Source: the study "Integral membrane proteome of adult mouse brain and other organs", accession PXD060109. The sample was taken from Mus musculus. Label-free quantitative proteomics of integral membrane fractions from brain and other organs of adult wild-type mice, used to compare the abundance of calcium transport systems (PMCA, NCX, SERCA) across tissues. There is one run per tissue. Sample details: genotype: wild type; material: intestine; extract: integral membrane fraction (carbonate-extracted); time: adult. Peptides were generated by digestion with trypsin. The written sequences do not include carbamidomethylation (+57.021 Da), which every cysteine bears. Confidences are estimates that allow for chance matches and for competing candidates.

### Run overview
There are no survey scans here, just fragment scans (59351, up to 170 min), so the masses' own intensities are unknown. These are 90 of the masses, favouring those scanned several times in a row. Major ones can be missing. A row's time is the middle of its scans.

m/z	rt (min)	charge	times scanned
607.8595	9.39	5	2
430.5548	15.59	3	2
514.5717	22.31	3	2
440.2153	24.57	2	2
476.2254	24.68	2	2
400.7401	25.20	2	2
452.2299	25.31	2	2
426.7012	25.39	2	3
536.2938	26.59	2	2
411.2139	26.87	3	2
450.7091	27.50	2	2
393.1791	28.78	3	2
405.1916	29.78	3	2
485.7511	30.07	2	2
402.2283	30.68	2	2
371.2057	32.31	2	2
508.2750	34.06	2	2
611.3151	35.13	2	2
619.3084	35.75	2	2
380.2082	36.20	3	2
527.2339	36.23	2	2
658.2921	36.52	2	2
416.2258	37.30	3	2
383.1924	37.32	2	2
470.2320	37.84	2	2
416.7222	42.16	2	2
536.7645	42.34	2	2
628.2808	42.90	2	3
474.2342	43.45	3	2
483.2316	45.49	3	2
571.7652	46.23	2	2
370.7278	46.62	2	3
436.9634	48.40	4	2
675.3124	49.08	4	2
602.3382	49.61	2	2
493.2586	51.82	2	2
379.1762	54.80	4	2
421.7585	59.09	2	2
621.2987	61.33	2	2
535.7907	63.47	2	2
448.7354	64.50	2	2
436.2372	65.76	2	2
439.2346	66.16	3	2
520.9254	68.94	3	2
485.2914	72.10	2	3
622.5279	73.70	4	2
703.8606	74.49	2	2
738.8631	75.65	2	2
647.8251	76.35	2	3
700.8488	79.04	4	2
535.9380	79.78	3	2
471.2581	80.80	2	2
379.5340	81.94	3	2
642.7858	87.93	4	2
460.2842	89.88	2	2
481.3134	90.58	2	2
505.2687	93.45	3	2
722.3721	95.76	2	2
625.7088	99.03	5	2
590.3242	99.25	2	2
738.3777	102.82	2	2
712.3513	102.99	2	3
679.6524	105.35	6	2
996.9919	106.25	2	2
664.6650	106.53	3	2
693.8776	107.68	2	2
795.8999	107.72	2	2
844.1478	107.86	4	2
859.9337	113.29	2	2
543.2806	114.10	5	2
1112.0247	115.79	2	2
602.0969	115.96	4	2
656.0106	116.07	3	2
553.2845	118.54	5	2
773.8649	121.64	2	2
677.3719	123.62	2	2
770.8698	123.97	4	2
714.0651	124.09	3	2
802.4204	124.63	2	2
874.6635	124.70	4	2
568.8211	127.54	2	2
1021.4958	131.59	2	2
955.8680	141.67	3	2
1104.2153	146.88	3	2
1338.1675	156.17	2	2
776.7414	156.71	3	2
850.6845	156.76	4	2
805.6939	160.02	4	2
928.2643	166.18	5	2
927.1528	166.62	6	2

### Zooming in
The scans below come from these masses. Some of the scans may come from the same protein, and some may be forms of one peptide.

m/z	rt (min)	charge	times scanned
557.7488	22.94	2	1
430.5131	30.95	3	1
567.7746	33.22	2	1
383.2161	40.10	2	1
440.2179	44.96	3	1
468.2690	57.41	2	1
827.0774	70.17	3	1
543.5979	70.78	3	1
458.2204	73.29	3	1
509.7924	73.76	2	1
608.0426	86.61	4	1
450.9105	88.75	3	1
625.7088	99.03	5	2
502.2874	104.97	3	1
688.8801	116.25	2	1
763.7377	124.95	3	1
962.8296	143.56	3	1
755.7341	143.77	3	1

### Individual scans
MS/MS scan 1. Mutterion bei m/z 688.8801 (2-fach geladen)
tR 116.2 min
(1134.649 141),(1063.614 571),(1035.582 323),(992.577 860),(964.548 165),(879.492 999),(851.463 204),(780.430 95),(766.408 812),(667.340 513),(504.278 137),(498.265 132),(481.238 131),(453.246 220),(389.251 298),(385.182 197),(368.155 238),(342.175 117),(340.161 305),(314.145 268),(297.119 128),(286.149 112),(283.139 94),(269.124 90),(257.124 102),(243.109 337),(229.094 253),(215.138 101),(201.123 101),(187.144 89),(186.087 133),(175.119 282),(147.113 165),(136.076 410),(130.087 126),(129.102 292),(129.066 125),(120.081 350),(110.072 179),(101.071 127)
Candidate: GANAALLVYDITR
ID confidence: 0.99
Protein: Ras-related protein Rab-17 (Rab17, P35292)
Peak annotations:
(1134.649 141) [y10],(1063.614 571) [y9],(1035.582 323) [?],(992.577 860) [y8],(964.548 165) [?],(879.492 999) [y7],(851.463 204) [?],(780.430 95) [?],(766.408 812) [y6],(667.340 513) [y5],(504.278 137) [y4],(498.265 132) [b6],(481.238 131) [b6-NH3],(453.246 220) [?],(389.251 298) [y3],(385.182 197) [b5],(368.155 238) [b5-NH3],(342.175 117) [?],(340.161 305) [?],(314.145 268) [b4],(297.119 128) [b4-NH3],(286.149 112) [a4],(283.139 94) [?],(269.124 90) [?],(257.124 102) [internal ANA],(243.109 337) [b3],(229.094 253) [?],(215.138 101) [internal IT],(201.123 101) [?],(187.144 89) [internal IT-CO],(186.087 133) [internal AN],(175.119 282) [y1],(147.113 165) [?],(136.076 410) [immonium Y],(130.087 126) [?],(129.102 292) [?],(129.066 125) [b2],(120.081 350) [?],(110.072 179) [?],(101.071 127) [a2]

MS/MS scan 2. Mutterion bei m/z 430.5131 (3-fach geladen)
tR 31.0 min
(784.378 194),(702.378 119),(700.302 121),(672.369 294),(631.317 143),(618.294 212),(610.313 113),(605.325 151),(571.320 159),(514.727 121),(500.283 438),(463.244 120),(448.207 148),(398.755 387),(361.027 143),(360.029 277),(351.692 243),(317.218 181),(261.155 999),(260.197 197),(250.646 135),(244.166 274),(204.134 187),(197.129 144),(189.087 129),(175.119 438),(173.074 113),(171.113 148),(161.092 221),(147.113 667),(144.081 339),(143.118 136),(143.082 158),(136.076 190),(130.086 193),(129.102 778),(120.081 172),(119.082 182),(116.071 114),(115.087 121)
Candidate: TCDESSFCKR
ID confidence: 0.90
Protein: Neutral alpha-glucosidase AB (Ganab, Q8BHN3)
Peak annotations:
(784.378 194) [y6],(702.378 119) [?],(700.302 121) [?],(672.369 294) [?],(631.317 143) [?],(618.294 212) [?],(610.313 113) [y4],(605.325 151) [?],(571.320 159) [?],(514.727 121) [y8 2+],(500.283 438) [?],(463.244 120) [y3],(448.207 148) [y7-H2O 2+],(398.755 387) [?],(361.027 143) [?],(360.029 277) [?],(351.692 243) [?],(317.218 181) [?],(261.155 999) [?],(260.197 197) [?],(250.646 135) [?],(244.166 274) [?],(204.134 187) [?],(197.129 144) [?],(189.087 129) [?],(175.119 438) [y1],(173.074 113) [?],(171.113 148) [?],(161.092 221) [?],(147.113 667) [?],(144.081 339) [?],(143.118 136) [?],(143.082 158) [?],(136.076 190) [?],(130.086 193) [?],(129.102 778) [?],(120.081 172) [immonium F],(119.082 182) [?],(116.071 114) [?],(115.087 121) [?]

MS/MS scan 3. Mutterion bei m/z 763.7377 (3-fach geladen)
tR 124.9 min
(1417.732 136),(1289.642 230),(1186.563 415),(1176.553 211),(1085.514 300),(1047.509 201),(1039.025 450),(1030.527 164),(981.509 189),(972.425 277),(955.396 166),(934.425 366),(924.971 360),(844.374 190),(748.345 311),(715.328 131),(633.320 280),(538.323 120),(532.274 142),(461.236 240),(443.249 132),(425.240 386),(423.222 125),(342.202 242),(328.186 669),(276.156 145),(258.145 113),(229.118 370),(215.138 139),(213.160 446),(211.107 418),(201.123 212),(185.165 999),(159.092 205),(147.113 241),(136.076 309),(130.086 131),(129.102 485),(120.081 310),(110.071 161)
Candidate: VLDLGSSSLKLEIWDTAGQEK
ID confidence: 0.99
Protein: Ras-related protein Rab-17 (Rab17, P35292)
Peak annotations:
(1417.732 136) [y12],(1289.642 230) [y11],(1186.563 415) [?],(1176.553 211) [y10],(1085.514 300) [?],(1047.509 201) [y9],(1039.025 450) [y19 2+],(1030.527 164) [?],(981.509 189) [y18 2+],(972.425 277) [?],(955.396 166) [?],(934.425 366) [y8],(924.971 360) [y17 2+],(844.374 190) [?],(748.345 311) [y7],(715.328 131) [?],(633.320 280) [y6],(538.323 120) [?],(532.274 142) [y5],(461.236 240) [y4],(443.249 132) [?],(425.240 386) [?],(423.222 125) [?],(342.202 242) [internal LDL],(328.186 669) [b3],(276.156 145) [y2],(258.145 113) [y2-H2O],(229.118 370) [internal LD],(215.138 139) [?],(213.160 446) [b2],(211.107 418) [?],(201.123 212) [internal SL],(185.165 999) [a2],(159.092 205) [immonium W],(147.113 241) [y1],(136.076 309) [?],(130.086 131) [y1-NH3],(129.102 485) [y1-H2O],(120.081 310) [?],(110.071 161) [?]

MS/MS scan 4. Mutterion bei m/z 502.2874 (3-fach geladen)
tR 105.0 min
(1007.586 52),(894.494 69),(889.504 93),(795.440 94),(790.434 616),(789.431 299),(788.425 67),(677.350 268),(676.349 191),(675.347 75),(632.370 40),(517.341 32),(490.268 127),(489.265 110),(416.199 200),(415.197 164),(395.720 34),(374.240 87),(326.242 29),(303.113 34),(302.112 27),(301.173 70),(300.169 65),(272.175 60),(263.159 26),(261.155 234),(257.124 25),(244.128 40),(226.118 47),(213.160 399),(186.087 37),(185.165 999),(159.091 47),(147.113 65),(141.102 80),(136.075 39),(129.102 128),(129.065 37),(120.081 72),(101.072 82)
Relative to scan 1, this peptide measures about 128.09 Da heavier. Recurring here: that scan's b2. Moved by the same mass: scan 1's y3 to 517.341 (y4 here), y4 to 632.370 (y5 here), y5 to 795.440 (y6 here), y6 to 894.494 (y7 here), y7 to 1007.586 (y8 here).
Candidate: GANAALLVYDITRK
ID confidence: 0.90
Protein: Ras-related protein Rab-17 (Rab17, P35292)
Peak annotations:
(1007.586 52) [y8],(894.494 69) [y7],(889.504 93) [?],(795.440 94) [y6],(790.434 616) [?],(789.431 299) [?],(788.425 67) [?],(677.350 268) [?],(676.349 191) [?],(675.347 75) [?],(632.370 40) [y5],(517.341 32) [y4],(490.268 127) [?],(489.265 110) [?],(416.199 200) [?],(415.197 164) [?],(395.720 34) [?],(374.240 87) [?],(326.242 29) [?],(303.113 34) [?],(302.112 27) [?],(301.173 70) [?],(300.169 65) [?],(272.175 60) [?],(263.159 26) [?],(261.155 234) [?],(257.124 25) [?],(244.128 40) [?],(226.118 47) [?],(213.160 399) [?],(186.087 37) [?],(185.165 999) [?],(159.091 47) [?],(147.113 65) [y1],(141.102 80) [?],(136.075 39) [immonium Y],(129.102 128) [y1-H2O],(129.065 37) [b2],(120.081 72) [?],(101.072 82) [a2]
Further peaks fit a co-eluting peptide: LVLWDINK (2+, m/z 500.79): b2 213.160, y2 261.155, b3 326.242, y3 374.240, y4 489.265, y5 675.347, y6 788.425

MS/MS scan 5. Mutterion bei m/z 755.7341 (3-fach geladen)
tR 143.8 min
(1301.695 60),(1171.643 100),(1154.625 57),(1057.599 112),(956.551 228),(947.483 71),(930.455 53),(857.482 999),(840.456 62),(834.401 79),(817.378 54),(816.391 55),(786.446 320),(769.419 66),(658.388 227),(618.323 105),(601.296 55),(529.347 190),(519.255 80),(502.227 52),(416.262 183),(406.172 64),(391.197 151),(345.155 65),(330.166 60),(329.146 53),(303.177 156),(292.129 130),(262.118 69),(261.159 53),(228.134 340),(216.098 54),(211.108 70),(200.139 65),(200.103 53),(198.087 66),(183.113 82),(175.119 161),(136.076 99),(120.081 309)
Candidate: LNYQVSEIFNTVAQELLQR
ID confidence: 0.99
Protein: Ras-related protein Rab-17 (Rab17, P35292)
Peak annotations:
(1301.695 60) [y11-NH3],(1171.643 100) [y10],(1154.625 57) [y10-NH3],(1057.599 112) [y9],(956.551 228) [y8],(947.483 71) [b8],(930.455 53) [b8-NH3],(857.482 999) [y7],(840.456 62) [y7-NH3],(834.401 79) [b7],(817.378 54) [b7-NH3],(816.391 55) [b7-H2O],(786.446 320) [y6],(769.419 66) [y6-NH3],(658.388 227) [y5],(618.323 105) [b5],(601.296 55) [b5-NH3],(529.347 190) [y4],(519.255 80) [b4],(502.227 52) [b4-NH3],(416.262 183) [y3],(406.172 64) [internal NYQ],(391.197 151) [b3],(345.155 65) [?],(330.166 60) [internal SEI],(329.146 53) [internal AQE],(303.177 156) [y2],(292.129 130) [internal YQ],(262.118 69) [internal FN],(261.159 53) [internal IF],(228.134 340) [b2],(216.098 54) [internal NT],(211.108 70) [b2-NH3],(200.139 65) [a2],(200.103 53) [internal AQ],(198.087 66) [internal NT-H2O],(183.113 82) [?],(175.119 161) [y1],(136.076 99) [immonium Y],(120.081 309) [immonium F]

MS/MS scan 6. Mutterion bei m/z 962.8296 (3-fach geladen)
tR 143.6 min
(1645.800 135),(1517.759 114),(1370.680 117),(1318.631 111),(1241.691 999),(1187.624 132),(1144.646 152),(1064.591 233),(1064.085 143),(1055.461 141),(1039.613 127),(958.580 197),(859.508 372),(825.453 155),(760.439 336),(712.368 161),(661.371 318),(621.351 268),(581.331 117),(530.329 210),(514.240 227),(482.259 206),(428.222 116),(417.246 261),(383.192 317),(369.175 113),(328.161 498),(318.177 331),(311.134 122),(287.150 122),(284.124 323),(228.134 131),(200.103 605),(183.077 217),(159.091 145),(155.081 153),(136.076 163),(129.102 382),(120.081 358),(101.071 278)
Candidate: AQQWLEDLEKEFQPGEVVVMLVGNK
ID confidence: 0.99
Protein: Ras-related protein Rab-17 (Rab17, P35292)
Peak annotations:
(1645.800 135) [b13],(1517.759 114) [?],(1370.680 117) [?],(1318.631 111) [?],(1241.691 999) [y12],(1187.624 132) [?],(1144.646 152) [y11],(1064.591 233) [?],(1064.085 143) [?],(1055.461 141) [?],(1039.613 127) [?],(958.580 197) [y9],(859.508 372) [y8],(825.453 155) [?],(760.439 336) [y7],(712.368 161) [?],(661.371 318) [y6],(621.351 268) [y12 2+],(581.331 117) [internal PGEVVV],(530.329 210) [y5],(514.240 227) [b4],(482.259 206) [internal PGEVV],(428.222 116) [?],(417.246 261) [y4],(383.192 317) [internal PGEV],(369.175 113) [?],(328.161 498) [b3],(318.177 331) [y3],(311.134 122) [b3-NH3],(287.150 122) [?],(284.124 323) [internal PGE],(228.134 131) [?],(200.103 605) [b2],(183.077 217) [b2-NH3],(159.091 145) [immonium W],(155.081 153) [internal PG],(136.076 163) [?],(129.102 382) [y1-H2O],(120.081 358) [immonium F],(101.071 278) [immonium Q]

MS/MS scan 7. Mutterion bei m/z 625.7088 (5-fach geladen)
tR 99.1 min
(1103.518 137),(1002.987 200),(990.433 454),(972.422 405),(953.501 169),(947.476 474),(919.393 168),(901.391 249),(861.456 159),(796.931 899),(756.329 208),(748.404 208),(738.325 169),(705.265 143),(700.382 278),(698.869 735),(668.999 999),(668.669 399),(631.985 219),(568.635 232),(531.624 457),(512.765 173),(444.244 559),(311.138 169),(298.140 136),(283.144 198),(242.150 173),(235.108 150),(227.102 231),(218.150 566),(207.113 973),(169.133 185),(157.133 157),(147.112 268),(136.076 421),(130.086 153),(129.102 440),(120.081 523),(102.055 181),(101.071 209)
Candidate: SFSMHDLTAIQGDEPVGHRPYQTLPEAK
ID confidence: 0.90
Protein: Receptor expression-enhancing protein 3 (Reep3, Q99KK1)
Peak annotations:
(1103.518 137) [b10],(1002.987 200) [y18-NH3 2+],(990.433 454) [b9],(972.422 405) [b9-H2O],(953.501 169) [?],(947.476 474) [y17 2+],(919.393 168) [b8],(901.391 249) [b8-H2O],(861.456 159) [y15 2+],(796.931 899) [y14 2+],(756.329 208) [?],(748.404 208) [y13 2+],(738.325 169) [?],(705.265 143) [b6],(700.382 278) [?],(698.869 735) [y12 2+],(668.999 999) [?],(668.669 399) [?],(631.985 219) [y17 3+],(568.635 232) [?],(531.624 457) [y14 3+],(512.765 173) [?],(444.244 559) [y4],(311.138 169) [?],(298.140 136) [internal PEA],(283.144 198) [?],(242.150 173) [internal IQ],(235.108 150) [b2],(227.102 231) [internal EP],(218.150 566) [y2],(207.113 973) [a2],(169.133 185) [?],(157.133 157) [?],(147.112 268) [y1],(136.076 421) [immonium Y],(130.086 153) [y1-NH3],(129.102 440) [y1-H2O],(120.081 523) [immonium F],(102.055 181) [immonium E],(101.071 209) [immonium Q]

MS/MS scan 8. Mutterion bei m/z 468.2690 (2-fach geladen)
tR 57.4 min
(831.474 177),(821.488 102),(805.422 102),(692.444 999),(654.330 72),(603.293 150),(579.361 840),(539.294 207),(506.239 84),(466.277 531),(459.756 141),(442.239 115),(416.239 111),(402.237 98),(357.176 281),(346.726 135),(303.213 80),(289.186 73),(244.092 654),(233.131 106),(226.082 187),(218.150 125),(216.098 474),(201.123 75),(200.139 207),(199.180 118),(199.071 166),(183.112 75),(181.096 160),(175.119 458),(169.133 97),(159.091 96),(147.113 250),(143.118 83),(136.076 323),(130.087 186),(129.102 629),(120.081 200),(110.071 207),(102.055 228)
Candidate: (fo)-GASLIYRK
ID confidence: 0.45
Runners-up: (fo)-GASLLYRK (prob. 0.45)
Protein: Receptor expression-enhancing protein 3 (Reep3, Q99KK1) (or a close relative)
Peak annotations, taking the likeliest candidate:
(831.474 177) [?],(821.488 102) [?],(805.422 102) [?],(692.444 999) [y5],(654.330 72) [?],(603.293 150) [?],(579.361 840) [y4],(539.294 207) [?],(506.239 84) [?],(466.277 531) [y3],(459.756 141) [precursor-NH3 2+],(442.239 115) [?],(416.239 111) [?],(402.237 98) [?],(357.176 281) [b4],(346.726 135) [y5 2+],(303.213 80) [y2],(289.186 73) [?],(244.092 654) [b3],(233.131 106) [?],(226.082 187) [b3-H2O],(218.150 125) [?],(216.098 474) [a3],(201.123 75) [internal SL],(200.139 207) [?],(199.180 118) [?],(199.071 166) [?],(183.112 75) [internal SL-H2O],(181.096 160) [?],(175.119 458) [?],(169.133 97) [?],(159.091 96) [?],(147.113 250) [y1],(143.118 83) [?],(136.076 323) [immonium Y],(130.087 186) [y1-NH3],(129.102 629) [y1-H2O],(120.081 200) [?],(110.071 207) [?],(102.055 228) [?]

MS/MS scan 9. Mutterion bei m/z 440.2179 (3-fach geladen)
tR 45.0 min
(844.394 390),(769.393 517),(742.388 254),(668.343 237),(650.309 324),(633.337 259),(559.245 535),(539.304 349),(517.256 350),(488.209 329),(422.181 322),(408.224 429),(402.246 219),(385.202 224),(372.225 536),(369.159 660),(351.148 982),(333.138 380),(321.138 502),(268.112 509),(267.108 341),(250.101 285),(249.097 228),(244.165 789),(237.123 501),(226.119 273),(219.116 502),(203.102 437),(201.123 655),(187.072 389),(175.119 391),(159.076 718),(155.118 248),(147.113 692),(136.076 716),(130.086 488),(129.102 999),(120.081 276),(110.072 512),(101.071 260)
Candidate: DAVTYTEHAK(fo)R
ID confidence: 0.90
Protein: Histone H4 (H4c1, P62806)
Peak annotations:
(844.394 390) [?],(769.393 517) [y6],(742.388 254) [?],(668.343 237) [y5],(650.309 324) [?],(633.337 259) [?],(559.245 535) [?],(539.304 349) [y4],(517.256 350) [y8 2+],(488.209 329) [?],(422.181 322) [?],(408.224 429) [?],(402.246 219) [y3],(385.202 224) [y6 2+],(372.225 536) [?],(369.159 660) [?],(351.148 982) [?],(333.138 380) [?],(321.138 502) [?],(268.112 509) [?],(267.108 341) [?],(250.101 285) [?],(249.097 228) [?],(244.165 789) [?],(237.123 501) [?],(226.119 273) [?],(219.116 502) [?],(203.102 437) [?],(201.123 655) [?],(187.072 389) [b2],(175.119 391) [y1],(159.076 718) [a2],(155.118 248) [?],(147.113 692) [?],(136.076 716) [immonium Y],(130.086 488) [?],(129.102 999) [?],(120.081 276) [?],(110.072 512) [immonium H],(101.071 260) [?]

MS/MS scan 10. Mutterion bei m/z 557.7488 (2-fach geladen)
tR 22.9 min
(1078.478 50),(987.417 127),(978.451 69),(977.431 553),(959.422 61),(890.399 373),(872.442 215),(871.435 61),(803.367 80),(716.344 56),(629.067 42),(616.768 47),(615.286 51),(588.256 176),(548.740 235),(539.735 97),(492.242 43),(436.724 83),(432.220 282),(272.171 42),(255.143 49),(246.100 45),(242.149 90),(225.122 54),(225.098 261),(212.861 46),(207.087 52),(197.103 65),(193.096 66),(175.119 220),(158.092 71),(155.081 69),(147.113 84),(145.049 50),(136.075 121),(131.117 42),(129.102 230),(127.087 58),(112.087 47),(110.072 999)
Candidate: HSSSTGGYYR
ID confidence: 0.99
Protein: Ankyrin repeat and IBR domain-containing protein 1 (Ankib1, Q6ZPS6)
Peak annotations:
(1078.478 50) [?],(987.417 127) [?],(978.451 69) [?],(977.431 553) [y9],(959.422 61) [y9-H2O],(890.399 373) [y8],(872.442 215) [?],(871.435 61) [?],(803.367 80) [y7],(716.344 56) [?],(629.067 42) [?],(616.768 47) [?],(615.286 51) [y5],(588.256 176) [?],(548.740 235) [precursor-H2O 2+],(539.735 97) [?],(492.242 43) [?],(436.724 83) [?],(432.220 282) [?],(272.171 42) [?],(255.143 49) [?],(246.100 45) [?],(242.149 90) [?],(225.122 54) [?],(225.098 261) [b2],(212.861 46) [?],(207.087 52) [b2-H2O],(197.103 65) [a2],(193.096 66) [?],(175.119 220) [y1],(158.092 71) [y1-NH3],(155.081 69) [?],(147.113 84) [?],(145.049 50) [?],(136.075 121) [immonium Y],(131.117 42) [?],(129.102 230) [?],(127.087 58) [?],(112.087 47) [immonium R-NH3],(110.072 999) [immonium H]

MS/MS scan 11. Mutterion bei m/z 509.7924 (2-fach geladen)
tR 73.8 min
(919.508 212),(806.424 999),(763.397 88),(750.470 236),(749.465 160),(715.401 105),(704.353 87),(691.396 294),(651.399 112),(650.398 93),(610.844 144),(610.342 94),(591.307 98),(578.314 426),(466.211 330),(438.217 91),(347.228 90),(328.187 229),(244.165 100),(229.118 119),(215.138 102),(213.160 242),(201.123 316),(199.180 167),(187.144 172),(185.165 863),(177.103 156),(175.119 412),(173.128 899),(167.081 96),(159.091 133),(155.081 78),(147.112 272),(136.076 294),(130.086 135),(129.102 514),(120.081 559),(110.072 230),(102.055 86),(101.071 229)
Relative to scan 3, the neutral mass is about 1270.62 Da lighter. The peaks in common include scan 3's b2, b3 and y1.
Candidate: VLDLGSSSLK
ID confidence: 0.99
Protein: Ras-related protein Rab-17 (Rab17, P35292)
Peak annotations:
(919.508 212) [y9],(806.424 999) [y8],(763.397 88) [?],(750.470 236) [?],(749.465 160) [?],(715.401 105) [?],(704.353 87) [?],(691.396 294) [y7],(651.399 112) [?],(650.398 93) [?],(610.844 144) [?],(610.342 94) [?],(591.307 98) [?],(578.314 426) [y6],(466.211 330) [?],(438.217 91) [?],(347.228 90) [y3],(328.187 229) [b3],(244.165 100) [?],(229.118 119) [?],(215.138 102) [?],(213.160 242) [b2],(201.123 316) [?],(199.180 167) [?],(187.144 172) [?],(185.165 863) [a2],(177.103 156) [?],(175.119 412) [?],(173.128 899) [?],(167.081 96) [?],(159.091 133) [?],(155.081 78) [?],(147.112 272) [y1],(136.076 294) [?],(130.086 135) [y1-NH3],(129.102 514) [y1-H2O],(120.081 559) [?],(110.072 230) [?],(102.055 86) [?],(101.071 229) [?]

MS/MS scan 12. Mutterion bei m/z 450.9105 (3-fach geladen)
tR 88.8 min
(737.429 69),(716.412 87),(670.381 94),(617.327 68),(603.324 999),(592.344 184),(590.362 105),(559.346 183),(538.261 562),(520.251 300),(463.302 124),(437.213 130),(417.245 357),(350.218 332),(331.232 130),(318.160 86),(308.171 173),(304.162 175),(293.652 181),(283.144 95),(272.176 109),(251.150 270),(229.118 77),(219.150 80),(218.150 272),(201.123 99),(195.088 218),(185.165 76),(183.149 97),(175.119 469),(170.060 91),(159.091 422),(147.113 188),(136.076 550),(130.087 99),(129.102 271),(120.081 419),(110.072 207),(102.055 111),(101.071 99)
Candidate: GHLETPIWIER
ID confidence: 0.99
Protein: Neutral alpha-glucosidase AB (Ganab, Q8BHN3)
Peak annotations:
(737.429 69) [?],(716.412 87) [y5],(670.381 94) [?],(617.327 68) [?],(603.324 999) [y4],(592.344 184) [?],(590.362 105) [?],(559.346 183) [?],(538.261 562) [b5],(520.251 300) [b5-H2O],(463.302 124) [?],(437.213 130) [b4],(417.245 357) [y3],(350.218 332) [?],(331.232 130) [?],(318.160 86) [b6 2+],(308.171 173) [b3],(304.162 175) [y2],(293.652 181) [y4-NH3 2+],(283.144 95) [?],(272.176 109) [?],(251.150 270) [?],(229.118 77) [?],(219.150 80) [?],(218.150 272) [?],(201.123 99) [?],(195.088 218) [b2],(185.165 76) [?],(183.149 97) [?],(175.119 469) [y1],(170.060 91) [?],(159.091 422) [immonium W],(147.113 188) [?],(136.076 550) [?],(130.087 99) [?],(129.102 271) [?],(120.081 419) [?],(110.072 207) [immonium H],(102.055 111) [immonium E],(101.071 99) [?]
Further peaks fit a co-eluting peptide: IHVLEAQDLIAK (3+, m/z 450.60): y1 147.113, y2 218.150, b2 251.150, y3 331.232, b3 350.218, b4 463.302, y5 559.346, b5 592.344

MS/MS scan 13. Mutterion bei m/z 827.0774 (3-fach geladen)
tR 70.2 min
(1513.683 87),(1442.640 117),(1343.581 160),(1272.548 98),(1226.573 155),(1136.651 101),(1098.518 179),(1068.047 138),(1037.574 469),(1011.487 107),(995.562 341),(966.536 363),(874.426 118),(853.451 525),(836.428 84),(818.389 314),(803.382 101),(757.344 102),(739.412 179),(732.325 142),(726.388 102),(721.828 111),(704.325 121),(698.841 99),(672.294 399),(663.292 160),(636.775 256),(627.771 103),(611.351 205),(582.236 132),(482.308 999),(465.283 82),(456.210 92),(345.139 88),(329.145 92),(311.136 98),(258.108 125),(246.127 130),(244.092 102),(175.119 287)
Candidate: AGDTGSSRPQEGEAVALNQEPPIR
ID confidence: 0.99
Protein: Ras-related protein Rab-17 (Rab17, P35292)
Peak annotations:
(1513.683 87) [b16],(1442.640 117) [b15],(1343.581 160) [b14],(1272.548 98) [b13],(1226.573 155) [?],(1136.651 101) [y10],(1098.518 179) [?],(1068.047 138) [y20 2+],(1037.574 469) [y9],(1011.487 107) [?],(995.562 341) [?],(966.536 363) [y8],(874.426 118) [?],(853.451 525) [y7],(836.428 84) [y7-NH3],(818.389 314) [?],(803.382 101) [?],(757.344 102) [b16 2+],(739.412 179) [y6],(732.325 142) [b8],(726.388 102) [?],(721.828 111) [b15 2+],(704.325 121) [?],(698.841 99) [?],(672.294 399) [b14 2+],(663.292 160) [b14-H2O 2+],(636.775 256) [b13 2+],(627.771 103) [b13-H2O 2+],(611.351 205) [y5],(582.236 132) [?],(482.308 999) [y4],(465.283 82) [y4-NH3],(456.210 92) [?],(345.139 88) [b4],(329.145 92) [?],(311.136 98) [?],(258.108 125) [internal QE],(246.127 130) [?],(244.092 102) [b3],(175.119 287) [y1]

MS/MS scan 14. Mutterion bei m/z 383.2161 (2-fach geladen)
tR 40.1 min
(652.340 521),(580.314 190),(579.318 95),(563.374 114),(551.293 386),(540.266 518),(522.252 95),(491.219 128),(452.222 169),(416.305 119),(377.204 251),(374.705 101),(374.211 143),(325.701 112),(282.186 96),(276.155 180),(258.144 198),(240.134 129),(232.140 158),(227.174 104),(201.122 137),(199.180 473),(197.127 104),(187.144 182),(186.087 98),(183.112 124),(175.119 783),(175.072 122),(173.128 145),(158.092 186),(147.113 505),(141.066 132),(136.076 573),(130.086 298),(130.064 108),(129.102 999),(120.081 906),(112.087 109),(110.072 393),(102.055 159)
Candidate: LSVFSGR
ID confidence: 0.55
Protein: Modulator of apoptosis 1 (Moap1, Q9ERH6), if the peptide is right
Peak annotations:
(652.340 521) [y6],(580.314 190) [?],(579.318 95) [?],(563.374 114) [?],(551.293 386) [?],(540.266 518) [?],(522.252 95) [?],(491.219 128) [?],(452.222 169) [?],(416.305 119) [?],(377.204 251) [?],(374.705 101) [precursor-NH3 2+],(374.211 143) [precursor-H2O 2+],(325.701 112) [?],(282.186 96) [b3-H2O],(276.155 180) [?],(258.144 198) [?],(240.134 129) [?],(232.140 158) [y2],(227.174 104) [?],(201.122 137) [b2],(199.180 473) [?],(197.127 104) [?],(187.144 182) [?],(186.087 98) [?],(183.112 124) [b2-H2O],(175.119 783) [y1],(175.072 122) [?],(173.128 145) [a2],(158.092 186) [y1-NH3],(147.113 505) [?],(141.066 132) [?],(136.076 573) [?],(130.086 298) [?],(130.064 108) [?],(129.102 999) [?],(120.081 906) [immonium F],(112.087 109) [immonium R-NH3],(110.072 393) [?],(102.055 159) [?]

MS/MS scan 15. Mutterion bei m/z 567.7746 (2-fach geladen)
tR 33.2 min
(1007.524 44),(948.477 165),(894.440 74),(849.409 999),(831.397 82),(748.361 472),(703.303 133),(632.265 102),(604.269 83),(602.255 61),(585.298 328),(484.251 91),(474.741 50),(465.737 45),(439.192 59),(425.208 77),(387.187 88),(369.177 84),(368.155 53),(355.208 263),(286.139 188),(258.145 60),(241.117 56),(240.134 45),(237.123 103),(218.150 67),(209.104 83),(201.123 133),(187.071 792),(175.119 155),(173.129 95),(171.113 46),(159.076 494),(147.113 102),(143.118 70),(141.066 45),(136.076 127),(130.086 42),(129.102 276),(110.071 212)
Compared with scan 9, the neutral mass is about 184.10 Da lighter. Recurring here: that scan's b2. Shifted by that mass, divided by the ion's charge: that scan's y3 to 218.150 (y2 here), y4 to 355.208 (y3 here), y5 to 484.251 (y4 here), y6 to 585.298 (y5 here), y8 2+ to 425.208 (y7 2+ here).
Candidate: DAVTYTEHAK
ID confidence: 0.99
Protein: Histone H4 (H4c1, P62806)
Peak annotations:
(1007.524 44) [?],(948.477 165) [y8],(894.440 74) [?],(849.409 999) [y7],(831.397 82) [y7-H2O],(748.361 472) [y6],(703.303 133) [?],(632.265 102) [?],(604.269 83) [?],(602.255 61) [?],(585.298 328) [y5],(484.251 91) [y4],(474.741 50) [y8 2+],(465.737 45) [y8-H2O 2+],(439.192 59) [internal TEHA],(425.208 77) [y7 2+],(387.187 88) [b4],(369.177 84) [b4-H2O],(368.155 53) [internal TEH],(355.208 263) [y3],(286.139 188) [b3],(258.145 60) [a3],(241.117 56) [?],(240.134 45) [?],(237.123 103) [?],(218.150 67) [y2],(209.104 83) [internal HA],(201.123 133) [y2-NH3],(187.071 792) [b2],(175.119 155) [?],(173.129 95) [?],(171.113 46) [internal AV],(159.076 494) [a2],(147.113 102) [y1],(143.118 70) [internal AV-CO],(141.066 45) [?],(136.076 127) [immonium Y],(130.086 42) [y1-NH3],(129.102 276) [y1-H2O],(110.071 212) [immonium H]

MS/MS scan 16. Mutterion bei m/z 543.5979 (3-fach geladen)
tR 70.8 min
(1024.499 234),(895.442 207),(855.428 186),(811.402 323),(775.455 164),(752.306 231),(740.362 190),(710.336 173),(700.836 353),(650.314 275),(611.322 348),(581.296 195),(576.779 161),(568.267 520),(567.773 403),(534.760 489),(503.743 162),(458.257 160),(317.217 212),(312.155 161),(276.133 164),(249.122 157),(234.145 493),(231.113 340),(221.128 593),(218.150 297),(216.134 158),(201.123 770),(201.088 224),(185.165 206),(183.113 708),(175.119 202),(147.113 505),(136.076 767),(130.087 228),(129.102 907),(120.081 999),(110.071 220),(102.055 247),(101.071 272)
Candidate: EVTFQEGKEFAESK
ID confidence: 0.99
Protein: Ras-related protein Rab-17 (Rab17, P35292)
Peak annotations:
(1024.499 234) [y9],(895.442 207) [y8],(855.428 186) [?],(811.402 323) [?],(775.455 164) [?],(752.306 231) [?],(740.362 190) [?],(710.336 173) [y6],(700.836 353) [y12 2+],(650.314 275) [y11 2+],(611.322 348) [?],(581.296 195) [y5],(576.779 161) [y10 2+],(568.267 520) [y10-NH3 2+],(567.773 403) [y10-H2O 2+],(534.760 489) [?],(503.743 162) [y9-H2O 2+],(458.257 160) [?],(317.217 212) [?],(312.155 161) [b3-H2O],(276.133 164) [?],(249.122 157) [internal TF],(234.145 493) [y2],(231.113 340) [internal TF-H2O],(221.128 593) [internal TF-CO],(218.150 297) [?],(216.134 158) [y2-H2O],(201.123 770) [a2],(201.088 224) [internal AE],(185.165 206) [?],(183.113 708) [?],(175.119 202) [?],(147.113 505) [y1],(136.076 767) [?],(130.087 228) [y1-NH3],(129.102 907) [y1-H2O],(120.081 999) [immonium F],(110.071 220) [?],(102.055 247) [a1],(101.071 272) [immonium Q]
Further peaks fit a co-eluting peptide: QFAEMYVAK (2+, m/z 543.77): y2 218.150, b2 276.133, y3 317.217, y5 611.322, y6 740.362, y7 811.402

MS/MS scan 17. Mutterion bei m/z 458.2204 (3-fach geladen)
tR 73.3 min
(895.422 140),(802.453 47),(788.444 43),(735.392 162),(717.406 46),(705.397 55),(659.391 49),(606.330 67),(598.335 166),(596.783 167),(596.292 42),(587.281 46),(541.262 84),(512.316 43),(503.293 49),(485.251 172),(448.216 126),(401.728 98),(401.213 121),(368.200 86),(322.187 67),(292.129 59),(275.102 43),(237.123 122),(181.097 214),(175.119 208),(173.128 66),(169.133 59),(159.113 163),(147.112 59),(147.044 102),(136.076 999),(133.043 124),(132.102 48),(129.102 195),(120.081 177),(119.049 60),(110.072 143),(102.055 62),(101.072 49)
Candidate: YQSVCHLYFR
ID confidence: 0.99
Protein: Ras-related protein Rab-17 (Rab17, P35292)
Peak annotations:
(895.422 140) [y6],(802.453 47) [?],(788.444 43) [?],(735.392 162) [y5],(717.406 46) [?],(705.397 55) [?],(659.391 49) [?],(606.330 67) [?],(598.335 166) [y4],(596.783 167) [y9-NH3 2+],(596.292 42) [y9-H2O 2+],(587.281 46) [?],(541.262 84) [y8 2+],(512.316 43) [?],(503.293 49) [?],(485.251 172) [y3],(448.216 126) [y6 2+],(401.728 98) [?],(401.213 121) [?],(368.200 86) [y5 2+],(322.187 67) [y2],(292.129 59) [b2],(275.102 43) [b2-NH3],(237.123 122) [?],(181.097 214) [?],(175.119 208) [y1],(173.128 66) [?],(169.133 59) [?],(159.113 163) [?],(147.112 59) [?],(147.044 102) [?],(136.076 999) [immonium Y],(133.043 124) [immonium C(cam)],(132.102 48) [?],(129.102 195) [?],(120.081 177) [immonium F],(119.049 60) [?],(110.072 143) [immonium H],(102.055 62) [?],(101.072 49) [immonium Q]
Further peaks fit a co-eluting peptide: LRELFEADPER (3+, m/z 458.90): y3 401.213, b4 512.316, y5 587.281, b5 659.391

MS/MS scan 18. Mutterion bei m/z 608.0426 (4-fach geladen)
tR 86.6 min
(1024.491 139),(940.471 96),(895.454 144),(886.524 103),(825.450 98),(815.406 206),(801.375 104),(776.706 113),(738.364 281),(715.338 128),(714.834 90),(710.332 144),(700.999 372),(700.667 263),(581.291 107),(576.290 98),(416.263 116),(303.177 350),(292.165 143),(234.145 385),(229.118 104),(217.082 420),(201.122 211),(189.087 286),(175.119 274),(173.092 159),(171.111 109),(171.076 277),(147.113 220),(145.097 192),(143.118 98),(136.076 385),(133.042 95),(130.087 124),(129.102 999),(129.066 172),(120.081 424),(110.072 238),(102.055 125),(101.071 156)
Against scan 16, the neutral mass is about 800.37 Da heavier. The peaks in common include that scan's y1, y2, y5, y6, y8 and y9.
Candidate: TDLGEEREVTFQEGKEFAESK
ID confidence: 0.99
Protein: Ras-related protein Rab-17 (Rab17, P35292)
Peak annotations:
(1024.491 139) [y9],(940.471 96) [?],(895.454 144) [y8],(886.524 103) [?],(825.450 98) [?],(815.406 206) [?],(801.375 104) [b7],(776.706 113) [y20 3+],(738.364 281) [y19 3+],(715.338 128) [?],(714.834 90) [?],(710.332 144) [y6],(700.999 372) [y18 3+ M+1],(700.667 263) [y18 3+],(581.291 107) [y5],(576.290 98) [?],(416.263 116) [?],(303.177 350) [?],(292.165 143) [?],(234.145 385) [y2],(229.118 104) [?],(217.082 420) [b2],(201.122 211) [?],(189.087 286) [a2],(175.119 274) [?],(173.092 159) [y3-H2O 2+],(171.111 109) [?],(171.076 277) [?],(147.113 220) [y1],(145.097 192) [?],(143.118 98) [?],(136.076 385) [?],(133.042 95) [?],(130.087 124) [y1-NH3],(129.102 999) [y1-H2O],(129.066 172) [?],(120.081 424) [immonium F],(110.072 238) [?],(102.055 125) [immonium E],(101.071 156) [immonium Q]

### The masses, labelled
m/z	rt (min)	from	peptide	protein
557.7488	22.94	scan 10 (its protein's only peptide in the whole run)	HSSSTGGYYR	Ankib1 (rests on one peptide)
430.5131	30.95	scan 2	TCDESSFCKR	Ganab
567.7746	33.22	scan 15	DAVTYTEHAK	H4c1
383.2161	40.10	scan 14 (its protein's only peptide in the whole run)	LSVFSGR (uncertain)	Moap1, if the peptide is right (rests on one peptide)
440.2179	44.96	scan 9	DAVTYTEHAK(fo)R	H4c1
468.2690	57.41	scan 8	(fo)-GASLIYRK (I or L uncertain)	Reep3 (or a close relative)
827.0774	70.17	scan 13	AGDTGSSRPQEGEAVALNQEPPIR	Rab17
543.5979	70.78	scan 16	EVTFQEGKEFAESK	Rab17
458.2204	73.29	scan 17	YQSVCHLYFR	Rab17
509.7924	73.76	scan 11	VLDLGSSSLK	Rab17
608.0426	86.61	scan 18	TDLGEEREVTFQEGKEFAESK	Rab17
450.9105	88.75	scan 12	GHLETPIWIER	Ganab
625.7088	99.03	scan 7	SFSMHDLTAIQGDEPVGHRPYQTLPEAK	Reep3
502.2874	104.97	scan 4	GANAALLVYDITRK	Rab17
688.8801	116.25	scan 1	GANAALLVYDITR	Rab17
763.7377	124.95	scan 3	VLDLGSSSLKLEIWDTAGQEK	Rab17
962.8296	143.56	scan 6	AQQWLEDLEKEFQPGEVVVMLVGNK	Rab17
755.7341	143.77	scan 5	LNYQVSEIFNTVAQELLQR	Rab17

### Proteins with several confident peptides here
- Scans 1, 3, 4, 5, 6, 11, 13, 16, 17 and 18: 10 peptides of Ras-related protein Rab-17 (Rab17, P35292). These scans cover residues 59-103, 109-154 and 165-207 of its 214 residues.
- Scans 2 and 12: 2 peptides of Neutral alpha-glucosidase AB (Ganab, Q8BHN3). These scans cover residues 40-49 and 881-891 of its 944 residues.
- Scans 7 and 8: 2 peptides of Receptor expression-enhancing protein 3 (Reep3, Q99KK1). These scans cover residues 83-90 and 150-177 of its 254 residues. 1 of the peptides could also come from a close relative.
- Scans 9 and 15: 2 peptides of Histone H4 (H4c1, P62806). These scans cover residues 69-79 of its 103 residues.